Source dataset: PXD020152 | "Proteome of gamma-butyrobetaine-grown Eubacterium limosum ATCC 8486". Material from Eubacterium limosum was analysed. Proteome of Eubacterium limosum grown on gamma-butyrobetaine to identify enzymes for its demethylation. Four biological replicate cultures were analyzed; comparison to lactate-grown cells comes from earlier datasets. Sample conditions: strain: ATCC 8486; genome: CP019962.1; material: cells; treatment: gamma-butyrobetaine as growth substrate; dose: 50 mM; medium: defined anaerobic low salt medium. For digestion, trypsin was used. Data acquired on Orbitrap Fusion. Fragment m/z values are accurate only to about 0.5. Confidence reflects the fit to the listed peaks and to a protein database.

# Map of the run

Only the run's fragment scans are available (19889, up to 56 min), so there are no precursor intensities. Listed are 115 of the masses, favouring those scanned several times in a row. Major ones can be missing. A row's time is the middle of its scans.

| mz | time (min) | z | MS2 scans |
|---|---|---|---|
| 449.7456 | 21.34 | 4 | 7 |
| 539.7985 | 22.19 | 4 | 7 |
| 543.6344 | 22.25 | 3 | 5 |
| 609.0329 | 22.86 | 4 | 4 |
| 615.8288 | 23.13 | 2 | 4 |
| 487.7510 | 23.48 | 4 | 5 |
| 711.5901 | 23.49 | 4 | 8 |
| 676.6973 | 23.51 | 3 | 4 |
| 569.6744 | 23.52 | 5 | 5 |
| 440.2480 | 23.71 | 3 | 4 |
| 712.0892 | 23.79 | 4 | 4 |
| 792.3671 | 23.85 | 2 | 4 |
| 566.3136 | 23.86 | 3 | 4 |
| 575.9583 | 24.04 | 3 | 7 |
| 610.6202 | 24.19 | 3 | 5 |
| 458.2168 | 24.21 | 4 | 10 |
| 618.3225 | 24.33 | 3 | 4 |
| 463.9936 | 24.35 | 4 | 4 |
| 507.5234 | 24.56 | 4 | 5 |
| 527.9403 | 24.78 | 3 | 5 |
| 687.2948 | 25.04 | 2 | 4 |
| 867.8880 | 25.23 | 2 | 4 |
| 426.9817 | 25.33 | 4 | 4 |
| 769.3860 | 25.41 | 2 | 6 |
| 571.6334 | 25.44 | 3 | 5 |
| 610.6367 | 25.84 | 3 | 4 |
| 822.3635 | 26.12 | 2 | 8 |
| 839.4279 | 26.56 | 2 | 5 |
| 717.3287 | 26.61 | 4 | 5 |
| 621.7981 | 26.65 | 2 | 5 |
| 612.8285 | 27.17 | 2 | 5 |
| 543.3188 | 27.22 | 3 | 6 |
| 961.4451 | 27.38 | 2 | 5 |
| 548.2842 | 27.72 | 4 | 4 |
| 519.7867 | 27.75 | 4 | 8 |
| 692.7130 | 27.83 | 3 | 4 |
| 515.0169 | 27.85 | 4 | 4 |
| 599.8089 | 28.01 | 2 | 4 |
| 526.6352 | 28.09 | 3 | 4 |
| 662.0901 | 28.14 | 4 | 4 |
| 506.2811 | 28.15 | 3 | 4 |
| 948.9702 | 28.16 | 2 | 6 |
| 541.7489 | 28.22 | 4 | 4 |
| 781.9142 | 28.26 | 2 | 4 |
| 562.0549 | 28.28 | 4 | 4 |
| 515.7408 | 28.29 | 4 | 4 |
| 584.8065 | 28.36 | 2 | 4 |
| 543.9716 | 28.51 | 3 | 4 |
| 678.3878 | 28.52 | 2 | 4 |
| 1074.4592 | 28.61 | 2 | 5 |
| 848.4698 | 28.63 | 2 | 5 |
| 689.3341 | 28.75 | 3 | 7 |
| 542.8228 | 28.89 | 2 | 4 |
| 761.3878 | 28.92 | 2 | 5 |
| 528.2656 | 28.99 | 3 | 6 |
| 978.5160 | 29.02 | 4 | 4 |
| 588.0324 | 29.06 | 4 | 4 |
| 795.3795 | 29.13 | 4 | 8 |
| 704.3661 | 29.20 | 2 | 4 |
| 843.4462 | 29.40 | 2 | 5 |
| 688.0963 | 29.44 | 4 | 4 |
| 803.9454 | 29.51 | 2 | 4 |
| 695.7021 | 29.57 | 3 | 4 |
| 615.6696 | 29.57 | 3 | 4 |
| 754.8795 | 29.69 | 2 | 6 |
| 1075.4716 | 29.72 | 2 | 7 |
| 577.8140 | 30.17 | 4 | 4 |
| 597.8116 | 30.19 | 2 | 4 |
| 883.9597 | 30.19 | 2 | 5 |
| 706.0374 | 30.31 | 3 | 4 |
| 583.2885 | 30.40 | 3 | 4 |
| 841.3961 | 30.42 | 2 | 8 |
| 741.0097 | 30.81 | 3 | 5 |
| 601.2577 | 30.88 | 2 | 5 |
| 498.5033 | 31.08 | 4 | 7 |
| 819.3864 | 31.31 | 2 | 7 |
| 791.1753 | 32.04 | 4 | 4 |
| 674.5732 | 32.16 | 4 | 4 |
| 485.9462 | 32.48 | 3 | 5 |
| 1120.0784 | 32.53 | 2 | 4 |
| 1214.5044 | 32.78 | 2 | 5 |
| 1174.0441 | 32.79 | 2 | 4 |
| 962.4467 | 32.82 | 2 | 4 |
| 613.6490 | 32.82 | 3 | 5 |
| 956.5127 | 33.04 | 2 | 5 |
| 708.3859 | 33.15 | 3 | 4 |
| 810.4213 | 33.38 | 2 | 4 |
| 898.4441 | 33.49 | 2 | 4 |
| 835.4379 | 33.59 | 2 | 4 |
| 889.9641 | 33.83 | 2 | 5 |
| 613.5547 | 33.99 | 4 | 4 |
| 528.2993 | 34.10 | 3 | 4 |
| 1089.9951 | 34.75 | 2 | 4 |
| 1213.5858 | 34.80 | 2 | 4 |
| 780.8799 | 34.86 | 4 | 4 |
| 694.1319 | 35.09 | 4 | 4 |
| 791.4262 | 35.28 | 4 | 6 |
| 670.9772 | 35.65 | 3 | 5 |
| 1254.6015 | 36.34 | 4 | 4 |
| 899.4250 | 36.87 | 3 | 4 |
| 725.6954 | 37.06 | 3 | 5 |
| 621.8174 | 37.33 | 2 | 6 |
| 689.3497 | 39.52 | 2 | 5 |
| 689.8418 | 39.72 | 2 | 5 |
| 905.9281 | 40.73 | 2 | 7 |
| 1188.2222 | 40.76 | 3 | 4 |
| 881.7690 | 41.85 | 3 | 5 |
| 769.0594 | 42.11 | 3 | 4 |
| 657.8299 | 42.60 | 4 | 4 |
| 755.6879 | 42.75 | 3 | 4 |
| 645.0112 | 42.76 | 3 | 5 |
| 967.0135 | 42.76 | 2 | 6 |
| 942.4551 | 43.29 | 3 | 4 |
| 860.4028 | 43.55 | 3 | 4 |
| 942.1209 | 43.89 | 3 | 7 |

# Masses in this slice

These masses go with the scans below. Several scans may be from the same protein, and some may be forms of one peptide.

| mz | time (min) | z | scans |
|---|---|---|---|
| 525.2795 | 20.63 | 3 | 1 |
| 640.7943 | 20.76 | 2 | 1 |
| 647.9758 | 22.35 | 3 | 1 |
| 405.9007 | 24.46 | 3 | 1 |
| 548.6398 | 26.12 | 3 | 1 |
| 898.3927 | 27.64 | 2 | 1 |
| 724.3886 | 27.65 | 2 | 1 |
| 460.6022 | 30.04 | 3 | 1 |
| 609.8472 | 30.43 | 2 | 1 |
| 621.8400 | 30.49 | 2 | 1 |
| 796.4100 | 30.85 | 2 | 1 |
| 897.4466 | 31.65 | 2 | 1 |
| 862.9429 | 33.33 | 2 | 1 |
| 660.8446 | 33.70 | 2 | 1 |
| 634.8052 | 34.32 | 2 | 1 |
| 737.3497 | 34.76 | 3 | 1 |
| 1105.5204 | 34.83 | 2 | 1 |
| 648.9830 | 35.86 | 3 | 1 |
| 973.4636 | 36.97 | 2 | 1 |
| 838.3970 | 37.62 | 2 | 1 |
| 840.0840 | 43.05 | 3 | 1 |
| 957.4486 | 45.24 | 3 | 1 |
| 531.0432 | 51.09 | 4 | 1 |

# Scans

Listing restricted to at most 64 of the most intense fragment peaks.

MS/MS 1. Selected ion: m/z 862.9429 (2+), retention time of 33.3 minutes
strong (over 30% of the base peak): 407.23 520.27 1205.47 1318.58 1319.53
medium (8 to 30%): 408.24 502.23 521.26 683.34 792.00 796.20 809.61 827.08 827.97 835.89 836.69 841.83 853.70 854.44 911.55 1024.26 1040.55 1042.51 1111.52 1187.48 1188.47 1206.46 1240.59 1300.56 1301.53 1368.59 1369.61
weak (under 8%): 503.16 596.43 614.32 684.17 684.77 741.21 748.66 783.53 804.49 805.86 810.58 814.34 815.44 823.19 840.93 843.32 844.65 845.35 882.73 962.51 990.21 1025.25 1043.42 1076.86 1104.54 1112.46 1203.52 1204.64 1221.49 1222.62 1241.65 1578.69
Annotated peaks: 407.23 is y3, 408.24 is y3 M+1, 502.23 is y4-18, 520.27 is y4, 521.26 is y4 M+1, 614.32 is b6, 683.34 is y5, 684.17 is y5 M+1, 684.77 is y11^2+, 792.00 is y13^2+, 814.34 is b8, 853.70 is prec-18^2+, 911.55 is y7, 1040.55 is y8, 1042.51 is b10, 1043.42 is b10 M+1, 1111.52 is y9, 1112.46 is y9 M+1, 1187.48 is b11-18, 1205.47 is b11, 1206.46 is b11 M+1, 1222.62 is y10-18, 1240.59 is y10, 1241.65 is y10 M+1, 1300.56 is b12-18, 1301.53 is b12-18 M+1, 1318.58 is b12, 1319.53 is b12 M+1, 1368.59 is y11, 1369.61 is y11 M+1, 1578.69 is b14
Assignment: AATLQEAEDLYLPYK
Posterior probability: 99%
Protein: RNA-binding transcriptional accessory protein (B2M23_01315, A0AAC9QRE5)

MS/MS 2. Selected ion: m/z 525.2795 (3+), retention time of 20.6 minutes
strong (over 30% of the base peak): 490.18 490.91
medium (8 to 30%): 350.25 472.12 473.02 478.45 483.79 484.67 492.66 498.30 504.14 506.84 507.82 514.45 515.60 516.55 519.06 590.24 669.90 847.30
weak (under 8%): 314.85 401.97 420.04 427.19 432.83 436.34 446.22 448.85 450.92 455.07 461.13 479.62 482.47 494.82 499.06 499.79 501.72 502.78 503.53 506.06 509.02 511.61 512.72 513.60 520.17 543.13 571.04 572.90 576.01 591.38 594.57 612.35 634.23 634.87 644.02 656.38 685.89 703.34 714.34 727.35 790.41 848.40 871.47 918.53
Annotated peaks: 461.13 is y4, 483.79 is b9-18^2+, 492.66 is b9^2+, 543.13 is b4, 590.24 is y5, 591.38 is y5 M+1, 656.38 is b5, 703.34 is y6, 727.35 is b6, 790.41 is y7, 847.30 is y8, 848.40 is y8 M+1, 871.47 is b8, 918.53 is y9
Assignment: RKEEIAGSIEEQGK
Posterior probability: 95%
Protein: RNA-binding transcriptional accessory protein (B2M23_01315, A0AAC9QRE5)

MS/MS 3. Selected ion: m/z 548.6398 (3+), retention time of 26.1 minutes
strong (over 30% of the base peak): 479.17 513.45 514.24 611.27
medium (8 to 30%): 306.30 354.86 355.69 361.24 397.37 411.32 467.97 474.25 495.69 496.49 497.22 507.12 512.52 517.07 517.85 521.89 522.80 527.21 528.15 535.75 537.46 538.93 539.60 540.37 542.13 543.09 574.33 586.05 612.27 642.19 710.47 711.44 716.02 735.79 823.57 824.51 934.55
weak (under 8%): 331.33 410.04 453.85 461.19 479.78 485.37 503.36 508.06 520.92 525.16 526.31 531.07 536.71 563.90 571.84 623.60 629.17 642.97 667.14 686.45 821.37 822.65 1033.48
Annotated peaks: 306.30 is b6^2+ or y5^2+, 354.86 is b7^2+, 361.24 is y3, 411.32 is b8^2+, 467.97 is b9^2+, 474.25 is y4, 479.17 is b5-18, 497.22 is b5, 574.33 is y10^2+, 586.05 is b11^2+, 611.27 is b6 or y5, 710.47 is y6, 711.44 is y6 M+1, 716.02 is y13^2+, 821.37 is b8, 823.57 is y7, 824.51 is y7 M+1, 934.55 is b9
Assignment: GRPADNPLIVHIADR
Posterior probability: 99%
Protein: Threonylcarbamoyl-AMP synthase (B2M23_05940, A0AAC9QSV1)

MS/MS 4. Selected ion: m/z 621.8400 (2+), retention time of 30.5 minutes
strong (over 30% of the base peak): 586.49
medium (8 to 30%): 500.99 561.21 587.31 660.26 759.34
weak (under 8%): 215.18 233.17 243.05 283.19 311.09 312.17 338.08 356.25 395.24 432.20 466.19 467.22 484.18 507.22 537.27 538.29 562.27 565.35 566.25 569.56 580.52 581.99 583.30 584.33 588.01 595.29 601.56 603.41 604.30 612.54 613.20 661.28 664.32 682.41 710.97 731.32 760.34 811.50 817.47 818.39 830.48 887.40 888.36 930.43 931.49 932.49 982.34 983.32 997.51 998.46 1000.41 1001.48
Annotated peaks: 215.18 is a2, 432.20 is y4, 466.19 is b5-18, 467.22 is b5-18 M+1, 484.18 is b5, 500.99 is y10^2+, 561.21 is y5, 562.27 is y5 M+1, 565.35 is b6-18, 566.25 is b6-18 M+1, 583.30 is b6, 584.33 is b6 M+1, 660.26 is y6, 661.28 is y6 M+1, 664.32 is b7-18, 682.41 is b7, 759.34 is y7, 760.34 is y7 M+1, 830.48 is y8, 887.40 is y9, 888.36 is y9 M+1, 1000.41 is y10, 1001.48 is y10 M+1
Assignment: ELLGAVVEDAAR
Posterior probability: 99%
Protein: DNA repair protein RecN (B2M23_09565, A0AAC9W3C2)

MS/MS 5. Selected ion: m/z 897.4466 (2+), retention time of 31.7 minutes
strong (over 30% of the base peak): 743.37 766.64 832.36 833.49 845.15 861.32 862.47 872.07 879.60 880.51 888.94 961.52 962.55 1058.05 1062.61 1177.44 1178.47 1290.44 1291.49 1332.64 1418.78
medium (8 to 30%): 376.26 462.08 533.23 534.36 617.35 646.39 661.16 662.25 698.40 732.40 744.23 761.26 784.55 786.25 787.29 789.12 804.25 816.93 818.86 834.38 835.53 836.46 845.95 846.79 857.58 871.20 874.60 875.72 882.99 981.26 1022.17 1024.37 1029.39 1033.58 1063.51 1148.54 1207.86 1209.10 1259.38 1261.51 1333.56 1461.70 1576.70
Annotated peaks: 376.26 is b3, 462.08 is y4, 533.23 is y5, 617.35 is b5, 646.39 is y6, 732.40 is b6, 761.26 is y7, 766.64 is y14^2+, 832.36 is y8, 961.52 is y9, 962.55 is b8, 1033.58 is b9, 1062.61 is y10, 1063.51 is y10 M+1, 1148.54 is b10, 1177.44 is y11, 1178.47 is y11 M+1, 1261.51 is b11, 1290.44 is y12, 1291.49 is y12 M+1, 1332.64 is b12, 1333.56 is b12 M+1, 1418.78 is y13, 1461.70 is b13, 1576.70 is b14
Assignment: VYLQLDTEADLAEDAK
Posterior probability: 99%
Protein: RNA-binding transcriptional accessory protein (B2M23_01315, A0AAC9QRE5)

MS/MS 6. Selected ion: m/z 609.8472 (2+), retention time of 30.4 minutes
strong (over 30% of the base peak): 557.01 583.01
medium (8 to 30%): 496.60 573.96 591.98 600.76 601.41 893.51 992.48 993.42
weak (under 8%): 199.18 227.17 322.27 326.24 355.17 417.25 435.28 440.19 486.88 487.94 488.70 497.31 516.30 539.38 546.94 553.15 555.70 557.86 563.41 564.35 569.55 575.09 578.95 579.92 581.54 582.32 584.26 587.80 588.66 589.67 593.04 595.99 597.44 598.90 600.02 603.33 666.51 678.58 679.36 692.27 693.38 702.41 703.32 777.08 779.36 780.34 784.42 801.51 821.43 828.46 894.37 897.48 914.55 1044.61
Annotated peaks: 199.18 is a2, 227.17 is b2, 322.27 is y2, 326.24 is b3, 417.25 is y3-18, 435.28 is y3, 496.60 is y8^2+, 563.41 is y4, 600.76 is prec-18^2+, 692.27 is y5, 779.36 is y6, 780.34 is y6 M+1, 784.42 is b7, 893.51 is y7, 894.37 is y7 M+1, 897.48 is b8, 992.48 is y8, 993.42 is y8 M+1, 1044.61 is b9
Assignment: ILVNSEQLFR
Posterior probability: 99%
Protein: DNA repair protein RecN (B2M23_09565, A0AAC9W3C2)

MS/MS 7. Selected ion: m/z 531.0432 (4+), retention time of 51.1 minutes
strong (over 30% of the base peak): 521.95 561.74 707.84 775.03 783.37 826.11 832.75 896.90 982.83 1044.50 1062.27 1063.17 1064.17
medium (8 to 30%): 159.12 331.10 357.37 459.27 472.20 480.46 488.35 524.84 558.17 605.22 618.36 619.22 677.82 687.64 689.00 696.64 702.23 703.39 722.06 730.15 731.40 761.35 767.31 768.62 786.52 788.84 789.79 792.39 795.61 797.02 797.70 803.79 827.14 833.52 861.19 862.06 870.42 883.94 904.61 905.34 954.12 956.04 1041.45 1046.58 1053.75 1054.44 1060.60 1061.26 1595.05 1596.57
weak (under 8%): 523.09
Annotated peaks: no ion series assigned
Assignment: unidentified

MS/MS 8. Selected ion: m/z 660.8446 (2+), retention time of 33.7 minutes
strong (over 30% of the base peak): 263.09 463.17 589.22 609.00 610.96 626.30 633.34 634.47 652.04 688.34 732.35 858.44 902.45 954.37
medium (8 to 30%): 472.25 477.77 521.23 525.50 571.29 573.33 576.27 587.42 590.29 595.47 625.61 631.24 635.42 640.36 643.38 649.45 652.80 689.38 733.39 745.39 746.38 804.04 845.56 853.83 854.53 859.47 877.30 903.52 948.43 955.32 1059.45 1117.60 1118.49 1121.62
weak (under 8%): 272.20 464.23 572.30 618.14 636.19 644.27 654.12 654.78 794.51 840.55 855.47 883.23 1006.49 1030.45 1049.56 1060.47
Annotated peaks: 272.20 is b3, 463.17 is y5, 464.23 is y5 M+1, 525.50 is y11^2+, 571.29 is b6-18, 572.30 is b6-18 M+1, 576.27 is y6, 589.22 is b6, 633.34 is y7, 652.04 is prec-18^2+, 688.34 is b7, 689.38 is b7 M+1, 732.35 is y8, 733.39 is y8 M+1, 745.39 is b8, 840.55 is b9-18, 845.56 is y9, 858.44 is b9, 859.47 is b9 M+1, 902.45 is y10, 903.52 is y10 M+1, 1030.45 is b11, 1049.56 is y11, 1117.60 is b12
Assignment: GDVFGIVGLN(+0.98)GSGK
Posterior probability: 90%
Protein: Teichoic acid ABC transporter ATP-binding protein (B2M23_07240, A0AAC9QZ02)

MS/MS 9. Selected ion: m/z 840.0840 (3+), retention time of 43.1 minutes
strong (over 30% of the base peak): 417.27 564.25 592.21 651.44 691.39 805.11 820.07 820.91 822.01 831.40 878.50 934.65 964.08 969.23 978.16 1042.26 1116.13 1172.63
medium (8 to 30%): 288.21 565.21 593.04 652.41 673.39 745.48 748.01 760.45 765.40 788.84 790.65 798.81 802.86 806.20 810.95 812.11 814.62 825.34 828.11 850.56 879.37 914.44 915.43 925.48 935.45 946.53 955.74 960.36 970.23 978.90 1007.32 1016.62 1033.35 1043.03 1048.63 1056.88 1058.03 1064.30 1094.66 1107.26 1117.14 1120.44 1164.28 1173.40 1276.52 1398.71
Annotated peaks: 288.21 is y2, 417.27 is y3, 564.25 is y4, 565.21 is y4 M+1, 592.21 is b5, 593.04 is b5 M+1, 651.44 is y5, 652.41 is y5 M+1, 673.39 is b6-18, 691.39 is b6, 812.11 is b14-18^2+, 878.50 is y7, 879.37 is y7 M+1, 914.44 is y15^2+, 925.48 is b16-18^2+, 934.65 is b16^2+, 960.36 is b9-18, 964.08 is y16^2+, 969.23 is b17-18^2+, 978.16 is b17^2+, 1007.32 is y8, 1064.30 is y18^2+, 1107.26 is b19-18^2+, 1116.13 is b19^2+, 1120.44 is y9, 1172.63 is b20^2+, 1398.71 is b12
Assignment: VYETVVESAYQELENLSFEIR
Posterior probability: 99%
Protein: DNA repair protein RecN (B2M23_09565, A0AAC9W3C2)

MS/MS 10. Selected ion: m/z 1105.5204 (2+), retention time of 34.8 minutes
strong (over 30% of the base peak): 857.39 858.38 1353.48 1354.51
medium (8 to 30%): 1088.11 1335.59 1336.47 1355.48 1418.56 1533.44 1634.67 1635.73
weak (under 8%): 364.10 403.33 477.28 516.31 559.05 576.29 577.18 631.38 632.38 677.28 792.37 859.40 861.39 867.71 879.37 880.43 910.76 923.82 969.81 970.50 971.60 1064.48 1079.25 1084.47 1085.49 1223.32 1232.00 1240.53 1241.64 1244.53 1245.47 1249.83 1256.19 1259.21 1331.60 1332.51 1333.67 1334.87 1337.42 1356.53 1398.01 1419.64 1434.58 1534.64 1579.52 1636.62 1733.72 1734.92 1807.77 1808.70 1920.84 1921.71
Annotated peaks: 364.10 is b3, 403.33 is y3, 477.28 is b4, 516.31 is y4, 576.29 is b5, 631.38 is y5, 677.28 is b6, 792.37 is b7, 857.39 is y7, 858.38 is y7 M+1, 861.39 is b8-18, 879.37 is b8, 880.43 is b8 M+1, 923.82 is y16^2+, 970.50 is y8, 1084.47 is y9, 1085.49 is y9 M+1, 1240.53 is b11, 1241.64 is b11 M+1, 1244.53 is y10, 1245.47 is y10 M+1, 1331.60 is y11, 1332.51 is y11 M+1, 1335.59 is b12-18, 1336.47 is b12-17, 1337.42 is b12-17 M+1, 1353.48 is b12, 1354.51 is b12 M+1, 1418.56 is y12, 1419.64 is y12 M+1, 1533.44 is y13, 1534.64 is y13 M+1, 1579.52 is b14, 1634.67 is y14, 1635.73 is y14 M+1, 1733.72 is y15, 1734.92 is y15 M+1, 1807.77 is b16, 1920.84 is b17, 1921.71 is b17 M+1
Assignment: SFEIVTDSSC(+57.02)NLPEDIIDR
Posterior probability: 99%
Protein: DegV family protein (B2M23_02140, A0AAC9W1V8)

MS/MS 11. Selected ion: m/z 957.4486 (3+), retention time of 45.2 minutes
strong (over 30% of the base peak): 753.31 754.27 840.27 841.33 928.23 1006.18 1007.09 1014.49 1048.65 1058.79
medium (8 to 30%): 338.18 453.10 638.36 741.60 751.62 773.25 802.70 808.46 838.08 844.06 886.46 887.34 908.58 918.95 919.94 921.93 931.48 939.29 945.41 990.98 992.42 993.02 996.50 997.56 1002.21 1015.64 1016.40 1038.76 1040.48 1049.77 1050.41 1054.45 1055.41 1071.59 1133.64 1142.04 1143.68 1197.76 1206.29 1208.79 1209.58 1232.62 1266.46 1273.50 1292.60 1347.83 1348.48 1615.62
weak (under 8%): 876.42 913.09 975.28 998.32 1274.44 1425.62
Annotated peaks: 338.18 is y2, 453.10 is y3, 638.36 is y5, 753.31 is y6, 754.27 is y6 M+1, 773.25 is b8, 808.46 is b16^2+, 840.27 is y7, 841.33 is y7 M+1, 844.06 is b17^2+, 886.46 is b9, 908.58 is b18^2+, 918.95 is y17-18^2+, 928.23 is y17^2+, 992.42 is y18^2+, 997.56 is b10-18, 1048.65 is y19^2+, 1054.45 is y9, 1055.41 is y9 M+1, 1058.79 is b21^2+, 1142.04 is y21^2+, 1143.68 is b12, 1197.76 is y22-18^2+, 1266.46 is b25^2+, 1292.60 is y24^2+, 1615.62 is b16
Assignment: GVETAEDALQ(+0.98)GAMDIIAETISDNADYR with an M+1 precursor
Posterior probability: 75%
Also possible: GVETAEDALQGAMDIIAETISDNADYR with an M+2 precursor (prob. 15%)
The 1 Da shift has two readings: isotope or deamidation.
Protein: RNA-binding transcriptional accessory protein (B2M23_01315, A0AAC9QRE5)

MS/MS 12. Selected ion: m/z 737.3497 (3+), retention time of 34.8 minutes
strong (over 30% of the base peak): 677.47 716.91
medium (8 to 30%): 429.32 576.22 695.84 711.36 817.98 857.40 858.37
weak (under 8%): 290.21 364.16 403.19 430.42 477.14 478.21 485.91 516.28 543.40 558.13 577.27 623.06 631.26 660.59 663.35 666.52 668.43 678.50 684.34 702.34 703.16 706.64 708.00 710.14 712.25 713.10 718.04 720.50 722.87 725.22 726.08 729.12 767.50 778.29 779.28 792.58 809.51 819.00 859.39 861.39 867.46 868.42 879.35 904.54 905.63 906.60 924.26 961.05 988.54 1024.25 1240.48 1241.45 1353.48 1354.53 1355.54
The same neutral mass as scan 10, in a different charge state and at about the same time. The peaks in common include that scan's b4, b5, b11, b12, y3, y5 and y7.
Annotated peaks: 403.19 is y3, 429.32 is y7^2+, 477.14 is b4, 478.21 is b4 M+1, 576.22 is b5, 577.27 is b5 M+1, 631.26 is y5, 666.52 is y11^2+, 677.47 is b12^2+, 716.91 is b13-18^2+, 767.50 is y13^2+, 817.98 is y14^2+, 857.40 is y7, 858.37 is y7 M+1, 867.46 is y15^2+, 904.54 is b16^2+, 961.05 is b17^2+, 1240.48 is b11, 1241.45 is b11 M+1, 1353.48 is b12, 1354.53 is b12 M+1
Assignment: SFEIVTDSSC(+57.02)NLPEDIIDR
Posterior probability: 99%
Protein: DegV family protein (B2M23_02140, A0AAC9W1V8)

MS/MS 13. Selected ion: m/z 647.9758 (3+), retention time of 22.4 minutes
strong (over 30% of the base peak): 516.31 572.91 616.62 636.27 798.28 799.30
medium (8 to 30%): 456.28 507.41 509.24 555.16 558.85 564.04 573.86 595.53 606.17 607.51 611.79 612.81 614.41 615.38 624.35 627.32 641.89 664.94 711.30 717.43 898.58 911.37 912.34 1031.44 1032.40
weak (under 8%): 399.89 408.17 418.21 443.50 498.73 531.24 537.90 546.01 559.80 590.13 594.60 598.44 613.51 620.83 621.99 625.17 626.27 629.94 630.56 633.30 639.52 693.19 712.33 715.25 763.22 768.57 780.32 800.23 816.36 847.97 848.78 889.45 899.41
Annotated peaks: 408.17 is y3, 456.28 is y8^2+, 507.41 is b9-18^2+, 509.24 is y4, 516.31 is b9^2+, 564.04 is y10^2+ or b10-18^2+, 572.91 is b10^2+, 607.51 is b11-18^2+, 614.41 is y11^2+ or b5, 616.62 is b11^2+, 624.35 is y5, 625.17 is y5 M+1, 664.94 is y12^2+, 711.30 is y6, 715.25 is b6, 717.43 is b13^2+, 780.32 is y7-18, 798.28 is y7, 799.30 is y7 M+1, 816.36 is b7, 847.97 is b15^2+, 898.58 is b16^2+, 911.37 is y8, 912.34 is y8 M+1, 1031.44 is b9, 1032.40 is b9 M+1
Assignment: NKEEITTSQISSDTC(+57.02)TK
Posterior probability: 99%
Protein: DegV family protein (B2M23_02140, A0AAC9W1V8)

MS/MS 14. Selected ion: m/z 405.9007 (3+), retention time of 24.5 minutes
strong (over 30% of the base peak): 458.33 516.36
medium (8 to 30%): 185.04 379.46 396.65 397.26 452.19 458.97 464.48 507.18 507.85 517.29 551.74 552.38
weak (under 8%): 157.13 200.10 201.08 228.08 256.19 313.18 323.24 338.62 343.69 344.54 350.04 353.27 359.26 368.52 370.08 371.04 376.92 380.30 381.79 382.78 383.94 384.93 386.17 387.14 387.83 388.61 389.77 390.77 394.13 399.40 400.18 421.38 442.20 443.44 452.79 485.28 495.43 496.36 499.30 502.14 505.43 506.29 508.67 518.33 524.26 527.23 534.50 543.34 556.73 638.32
Annotated peaks: 185.04 is b2, 387.83 is y6^2+, 452.19 is y7^2+, 516.36 is y8^2+, 551.74 is y9^2+
Assignment: LAQEFNIRPK
Posterior probability: 99%
Protein: RNA-binding transcriptional accessory protein (B2M23_01315, A0AAC9QRE5)

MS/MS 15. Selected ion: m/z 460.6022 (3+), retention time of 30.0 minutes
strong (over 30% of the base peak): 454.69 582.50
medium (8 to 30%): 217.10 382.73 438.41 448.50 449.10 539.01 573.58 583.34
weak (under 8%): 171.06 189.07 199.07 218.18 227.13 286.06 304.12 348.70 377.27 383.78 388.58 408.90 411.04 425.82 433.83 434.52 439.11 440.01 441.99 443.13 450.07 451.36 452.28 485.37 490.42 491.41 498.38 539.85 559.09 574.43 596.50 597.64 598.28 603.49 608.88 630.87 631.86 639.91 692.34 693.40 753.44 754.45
Annotated peaks: 189.07 is a2, 199.07 is b2-18, 217.10 is b2, 377.27 is y7^2+, 433.83 is y8^2+, 454.69 is prec-18^3+, 539.01 is y10^2+, 573.58 is y11-18^2+, 582.50 is y11^2+, 630.87 is y12-18^2+, 639.91 is y12^2+, 753.44 is y7, 754.45 is y7 M+1
Assignment: TDSPLLGVVHLTK
Posterior probability: 99%
Protein: Threonylcarbamoyl-AMP synthase (B2M23_05940, A0AAC9QSV1)

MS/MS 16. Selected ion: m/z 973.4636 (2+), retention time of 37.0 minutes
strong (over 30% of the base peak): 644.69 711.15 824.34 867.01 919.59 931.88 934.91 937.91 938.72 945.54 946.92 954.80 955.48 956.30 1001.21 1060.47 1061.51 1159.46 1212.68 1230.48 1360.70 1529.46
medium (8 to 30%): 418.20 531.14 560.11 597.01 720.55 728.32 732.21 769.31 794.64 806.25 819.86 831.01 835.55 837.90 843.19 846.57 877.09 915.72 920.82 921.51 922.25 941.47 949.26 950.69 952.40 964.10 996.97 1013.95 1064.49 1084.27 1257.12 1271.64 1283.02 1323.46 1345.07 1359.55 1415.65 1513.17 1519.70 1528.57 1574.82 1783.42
Annotated peaks: 418.20 is y3, 531.14 is y4, 769.31 is b8-18, 945.54 is y7, 1001.21 is b10, 1060.47 is y8, 1159.46 is y9, 1230.48 is y10, 1359.55 is y11, 1415.65 is b13, 1528.57 is b14
Assignment: EAGESIEAVN(+0.98)DWLLENR
Posterior probability: 98%
Protein: DegV family protein (B2M23_02140, A0AAC9W1V8)

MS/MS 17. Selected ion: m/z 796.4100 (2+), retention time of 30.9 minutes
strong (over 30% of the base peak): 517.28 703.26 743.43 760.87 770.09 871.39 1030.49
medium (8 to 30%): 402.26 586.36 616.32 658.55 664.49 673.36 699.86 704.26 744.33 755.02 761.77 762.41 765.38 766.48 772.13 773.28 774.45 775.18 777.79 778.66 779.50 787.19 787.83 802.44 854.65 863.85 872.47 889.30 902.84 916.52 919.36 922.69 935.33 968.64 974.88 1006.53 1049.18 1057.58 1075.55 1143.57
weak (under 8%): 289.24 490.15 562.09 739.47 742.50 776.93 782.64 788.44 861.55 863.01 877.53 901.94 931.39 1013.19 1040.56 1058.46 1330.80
Annotated peaks: 289.24 is y2, 402.26 is y3, 517.28 is y4, 616.32 is y5, 658.55 is y12^2+, 703.26 is y6, 704.26 is y6 M+1, 787.19 is prec-18^2+, 802.44 is y7, 861.55 is a8, 871.39 is b8-18, 872.47 is b8-18 M+1, 889.30 is b8, 916.52 is y8, 1030.49 is y9, 1057.58 is b10-18, 1075.55 is b10, 1143.57 is y10
Assignment: EFTALNNVSVDINR
Posterior probability: 99%
Protein: Teichoic acid ABC transporter ATP-binding protein (B2M23_07240, A0AAC9QZ02)

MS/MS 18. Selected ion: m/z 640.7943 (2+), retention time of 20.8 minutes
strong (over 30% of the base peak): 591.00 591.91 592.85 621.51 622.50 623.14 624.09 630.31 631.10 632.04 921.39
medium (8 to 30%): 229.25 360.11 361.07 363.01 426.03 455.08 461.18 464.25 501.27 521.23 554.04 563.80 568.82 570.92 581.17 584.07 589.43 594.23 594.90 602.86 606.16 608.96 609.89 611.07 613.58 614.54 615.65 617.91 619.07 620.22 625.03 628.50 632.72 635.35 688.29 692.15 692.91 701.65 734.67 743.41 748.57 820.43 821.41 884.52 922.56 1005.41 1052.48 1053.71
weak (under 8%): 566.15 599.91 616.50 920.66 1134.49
Annotated peaks: 360.11 is b3, 461.18 is b4, 464.25 is y4, 632.04 is prec-18^2+, 688.29 is b6, 820.43 is y7, 821.41 is y7 M+1, 921.39 is y8, 922.56 is y8 M+1, 1005.41 is b9, 1052.48 is y9, 1134.49 is b10
Assignment: NNMTQVETSEK
Posterior probability: 99%
Protein: adenosylhomocysteine nucleosidase (B2M23_06015, A0AAC9QT05)

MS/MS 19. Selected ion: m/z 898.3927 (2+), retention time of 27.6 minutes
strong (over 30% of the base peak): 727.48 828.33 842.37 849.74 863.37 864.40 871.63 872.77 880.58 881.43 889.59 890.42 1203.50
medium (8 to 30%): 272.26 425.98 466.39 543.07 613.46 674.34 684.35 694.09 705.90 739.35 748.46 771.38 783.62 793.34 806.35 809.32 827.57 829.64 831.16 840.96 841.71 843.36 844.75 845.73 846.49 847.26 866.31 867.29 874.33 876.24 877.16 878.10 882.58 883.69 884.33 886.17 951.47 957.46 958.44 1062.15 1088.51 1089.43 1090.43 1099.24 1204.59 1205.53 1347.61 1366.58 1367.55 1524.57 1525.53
Annotated peaks: 272.26 is y2, 684.35 is y6, 771.38 is y7, 840.96 is y15^2+, 842.37 is y8, 843.36 is y8 M+1, 889.59 is prec-18^2+, 957.46 is y9, 958.44 is y9 M+1, 1088.51 is y10, 1089.43 is y10 M+1, 1203.50 is y11, 1204.59 is y11 M+1, 1366.58 is y12, 1367.55 is y12 M+1, 1524.57 is b14
Assignment: DSVQYDMDASAFGHPR
Posterior probability: 99%
Protein: adenosylhomocysteine nucleosidase (B2M23_06015, A0AAC9QT05)

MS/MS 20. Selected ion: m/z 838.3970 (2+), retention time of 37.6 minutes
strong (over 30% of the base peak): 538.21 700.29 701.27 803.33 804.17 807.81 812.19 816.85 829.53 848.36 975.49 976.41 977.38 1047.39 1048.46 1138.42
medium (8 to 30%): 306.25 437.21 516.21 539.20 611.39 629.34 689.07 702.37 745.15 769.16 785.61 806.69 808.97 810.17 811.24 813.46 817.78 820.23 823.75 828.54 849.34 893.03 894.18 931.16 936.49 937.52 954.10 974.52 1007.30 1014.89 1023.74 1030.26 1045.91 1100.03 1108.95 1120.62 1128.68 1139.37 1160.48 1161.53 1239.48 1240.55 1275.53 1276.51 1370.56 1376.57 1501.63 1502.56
Annotated peaks: 306.25 is y2, 437.21 is y3, 516.21 is b5, 538.21 is y4, 539.20 is y4 M+1, 629.34 is b6, 689.07 is y11^2+, 700.29 is b7, 701.27 is y5, 702.37 is y5 M+1, 829.53 is prec-18^2+, 848.36 is y6, 849.34 is y6 M+1, 975.49 is b9, 976.41 is y7, 977.38 is y7 M+1, 1047.39 is y8, 1048.46 is y8 M+1, 1138.42 is b10, 1139.37 is b10 M+1, 1160.48 is y9, 1161.53 is y9 M+1, 1239.48 is b11, 1240.55 is b11 M+1, 1275.53 is y10, 1276.51 is y10 M+1, 1370.56 is b12, 1376.57 is y11, 1501.63 is b13, 1502.56 is b13 M+1
Assignment: GEITDLAQFYTMMR
Posterior probability: 99%
Protein: DegV family protein (B2M23_02140, A0AAC9W1V8)

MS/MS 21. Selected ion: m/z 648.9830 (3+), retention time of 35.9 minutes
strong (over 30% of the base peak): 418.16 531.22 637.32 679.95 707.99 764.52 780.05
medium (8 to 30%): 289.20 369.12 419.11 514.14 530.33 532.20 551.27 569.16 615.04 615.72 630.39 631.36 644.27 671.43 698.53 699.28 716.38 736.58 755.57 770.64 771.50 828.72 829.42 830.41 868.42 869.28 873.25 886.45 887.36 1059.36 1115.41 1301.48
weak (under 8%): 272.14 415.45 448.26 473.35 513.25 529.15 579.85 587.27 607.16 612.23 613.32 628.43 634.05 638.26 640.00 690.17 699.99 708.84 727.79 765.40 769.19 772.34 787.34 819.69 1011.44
Annotated peaks: 272.14 is y2-17, 289.20 is y2, 369.12 is b4-18, 418.16 is y3, 419.11 is y3 M+1, 473.35 is y7^2+, 513.25 is y4-18, 514.14 is y4-17, 530.33 is y8^2+, 531.22 is y4, 532.20 is y4 M+1, 569.16 is b6-18, 579.85 is y9^2+, 587.27 is b6, 615.72 is y10^2+, 644.27 is y5, 679.95 is y11^2+, 707.99 is b13^2+, 716.38 is b7, 736.58 is y12^2+, 755.57 is b14-18^2+, 764.52 is b14^2+, 769.19 is b8-18, 780.05 is y13^2+, 787.34 is b8, 828.72 is b15^2+, 830.41 is y6, 873.25 is y15^2+, 886.45 is b9, 887.36 is b9 M+1, 1059.36 is y8, 1115.41 is b11, 1301.48 is b12
Assignment: EAGESIEAVNDWLLENR
Posterior probability: 99%
Protein: DegV family protein (B2M23_02140, A0AAC9W1V8)

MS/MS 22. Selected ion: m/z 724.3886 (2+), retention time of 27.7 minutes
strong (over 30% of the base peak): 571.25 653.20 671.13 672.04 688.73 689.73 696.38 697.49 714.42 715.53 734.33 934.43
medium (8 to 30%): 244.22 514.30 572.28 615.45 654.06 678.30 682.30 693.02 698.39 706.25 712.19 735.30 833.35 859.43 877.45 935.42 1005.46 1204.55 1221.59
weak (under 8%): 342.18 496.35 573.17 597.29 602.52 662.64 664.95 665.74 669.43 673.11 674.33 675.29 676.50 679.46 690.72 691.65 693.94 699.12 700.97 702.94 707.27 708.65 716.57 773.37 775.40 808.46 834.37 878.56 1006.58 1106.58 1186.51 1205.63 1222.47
Annotated peaks: 244.22 is y2, 342.18 is b3, 496.35 is b5-18, 514.30 is b5, 571.25 is y5, 572.28 is y5 M+1, 597.29 is b6-18, 615.45 is b6, 696.38 is b7-18, 714.42 is b7, 715.53 is prec-18^2+, 734.33 is y6, 735.30 is y6 M+1, 833.35 is y7, 834.37 is y7 M+1, 859.43 is b8-18, 877.45 is b8, 878.56 is b8 M+1, 934.43 is y8, 935.42 is y8 M+1, 1005.46 is y9, 1006.58 is y9 M+1, 1106.58 is y10, 1186.51 is b11-18, 1204.55 is b11, 1205.63 is b11 M+1, 1221.59 is y11, 1222.47 is y11 M+1
Assignment: LLDTATVYPTEPK
Posterior probability: 99%
Protein: RNA-binding transcriptional accessory protein (B2M23_01315, A0AAC9QRE5)

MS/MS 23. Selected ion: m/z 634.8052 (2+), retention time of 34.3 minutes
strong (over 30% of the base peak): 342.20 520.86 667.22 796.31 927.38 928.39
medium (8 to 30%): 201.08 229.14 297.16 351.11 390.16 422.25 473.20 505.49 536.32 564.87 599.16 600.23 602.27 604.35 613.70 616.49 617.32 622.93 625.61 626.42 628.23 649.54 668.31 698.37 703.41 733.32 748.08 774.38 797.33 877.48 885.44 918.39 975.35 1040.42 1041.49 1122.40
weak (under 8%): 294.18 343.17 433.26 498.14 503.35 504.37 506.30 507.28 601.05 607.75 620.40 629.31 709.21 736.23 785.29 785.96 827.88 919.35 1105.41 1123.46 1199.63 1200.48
Annotated peaks: 201.08 is a2, 229.14 is b2, 294.18 is y2, 342.20 is b3, 351.11 is y3, 422.25 is y4, 473.20 is b4, 520.86 is y9^2+, 536.32 is y5, 602.27 is b5, 625.61 is prec-18^2+, 667.22 is y6, 668.31 is y6 M+1, 733.32 is b6, 796.31 is y7, 797.33 is y7 M+1, 918.39 is b8, 919.35 is b8 M+1, 927.38 is y8, 928.39 is y8 M+1, 975.35 is b9, 1040.42 is y9, 1041.49 is y9 M+1, 1105.41 is b10-17, 1122.40 is b10, 1123.46 is b10 M+1
Assignment: DLLMEMNAGFK
Posterior probability: 99%
Protein: Nitroreductase family protein (B2M23_10825, A0AAC9W3F1)

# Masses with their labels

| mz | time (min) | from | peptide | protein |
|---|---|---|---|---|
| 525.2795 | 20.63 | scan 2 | RKEEIAGSIEEQGK | RNA-binding transcriptional accessory protein (A0AAC9QRE5) |
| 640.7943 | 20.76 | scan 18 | NNMTQVETSEK | adenosylhomocysteine nucleosidase (A0AAC9QT05) |
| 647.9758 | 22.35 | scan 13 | NKEEITTSQISSDTC(+57.02)TK | DegV family protein (A0AAC9W1V8) |
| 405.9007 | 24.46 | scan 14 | LAQEFNIRPK | RNA-binding transcriptional accessory protein (A0AAC9QRE5) |
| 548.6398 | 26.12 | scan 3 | GRPADNPLIVHIADR | Threonylcarbamoyl-AMP synthase (A0AAC9QSV1) |
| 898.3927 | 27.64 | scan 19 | DSVQYDMDASAFGHPR | adenosylhomocysteine nucleosidase (A0AAC9QT05) |
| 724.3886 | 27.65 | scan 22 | LLDTATVYPTEPK | RNA-binding transcriptional accessory protein (A0AAC9QRE5) |
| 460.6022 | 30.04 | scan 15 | TDSPLLGVVHLTK | Threonylcarbamoyl-AMP synthase (A0AAC9QSV1) |
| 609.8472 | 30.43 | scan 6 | ILVNSEQLFR | DNA repair protein RecN (A0AAC9W3C2) |
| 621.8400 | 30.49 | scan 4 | ELLGAVVEDAAR | DNA repair protein RecN (A0AAC9W3C2) |
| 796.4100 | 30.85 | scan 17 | EFTALNNVSVDINR | Teichoic acid ABC transporter ATP-binding protein (A0AAC9QZ02) |
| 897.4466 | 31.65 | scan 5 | VYLQLDTEADLAEDAK | RNA-binding transcriptional accessory protein (A0AAC9QRE5) |
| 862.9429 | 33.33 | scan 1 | AATLQEAEDLYLPYK | RNA-binding transcriptional accessory protein (A0AAC9QRE5) |
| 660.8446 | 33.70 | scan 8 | GDVFGIVGLN(+0.98)GSGK | Teichoic acid ABC transporter ATP-binding protein (A0AAC9QZ02) |
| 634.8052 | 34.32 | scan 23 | DLLMEMNAGFK | Nitroreductase family protein (A0AAC9W3F1) |
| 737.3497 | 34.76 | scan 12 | SFEIVTDSSC(+57.02)NLPEDIIDR | DegV family protein (A0AAC9W1V8) |
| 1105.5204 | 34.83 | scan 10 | SFEIVTDSSC(+57.02)NLPEDIIDR | DegV family protein (A0AAC9W1V8) |
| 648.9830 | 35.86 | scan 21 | EAGESIEAVNDWLLENR | DegV family protein (A0AAC9W1V8) |
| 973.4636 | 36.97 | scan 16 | EAGESIEAVN(+0.98)DWLLENR | DegV family protein (A0AAC9W1V8) |
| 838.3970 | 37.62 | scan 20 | GEITDLAQFYTMMR | DegV family protein (A0AAC9W1V8) |
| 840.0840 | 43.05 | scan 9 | VYETVVESAYQELENLSFEIR | DNA repair protein RecN (A0AAC9W3C2) |
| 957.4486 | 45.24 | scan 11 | GVETAEDALQ(+0.98)GAMDIIAETISDNADYR with an M+1 precursor (uncertain) | RNA-binding transcriptional accessory protein (A0AAC9QRE5) |
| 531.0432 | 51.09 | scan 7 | not assigned | - |

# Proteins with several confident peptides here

- Scans 1, 2, 5, 11, 14 and 22: 6 peptides of RNA-binding transcriptional accessory protein (B2M23_01315, A0AAC9QRE5). These scans cover residues 8-17, 67-80, 92-106, 128-143, 151-177 and 339-351 of its 716 residues.
- Scans 3 and 15: 2 peptides of Threonylcarbamoyl-AMP synthase (B2M23_05940, A0AAC9QSV1). These scans cover residues 8-20 and 59-73 of its 345 residues.
- Scans 4, 6 and 9: 3 peptides of DNA repair protein RecN (B2M23_09565, A0AAC9W3C2). These scans cover residues 157-168, 219-228 and 271-291 of its 567 residues.
- Scans 8 and 17: 2 peptides of Teichoic acid ABC transporter ATP-binding protein (B2M23_07240, A0AAC9QZ02). These scans cover residues 29-56 of its 233 residues.
- Scans 10, 12, 13, 16, 20 and 21: 4 peptides of DegV family protein (B2M23_02140, A0AAC9W1V8). These scans cover residues 2-20, 43-73 and 141-157 of its 289 residues.
- Scans 18 and 19: 2 peptides of adenosylhomocysteine nucleosidase (B2M23_06015, A0AAC9QT05). These scans cover residues 18-28 and 94-109 of its 229 residues.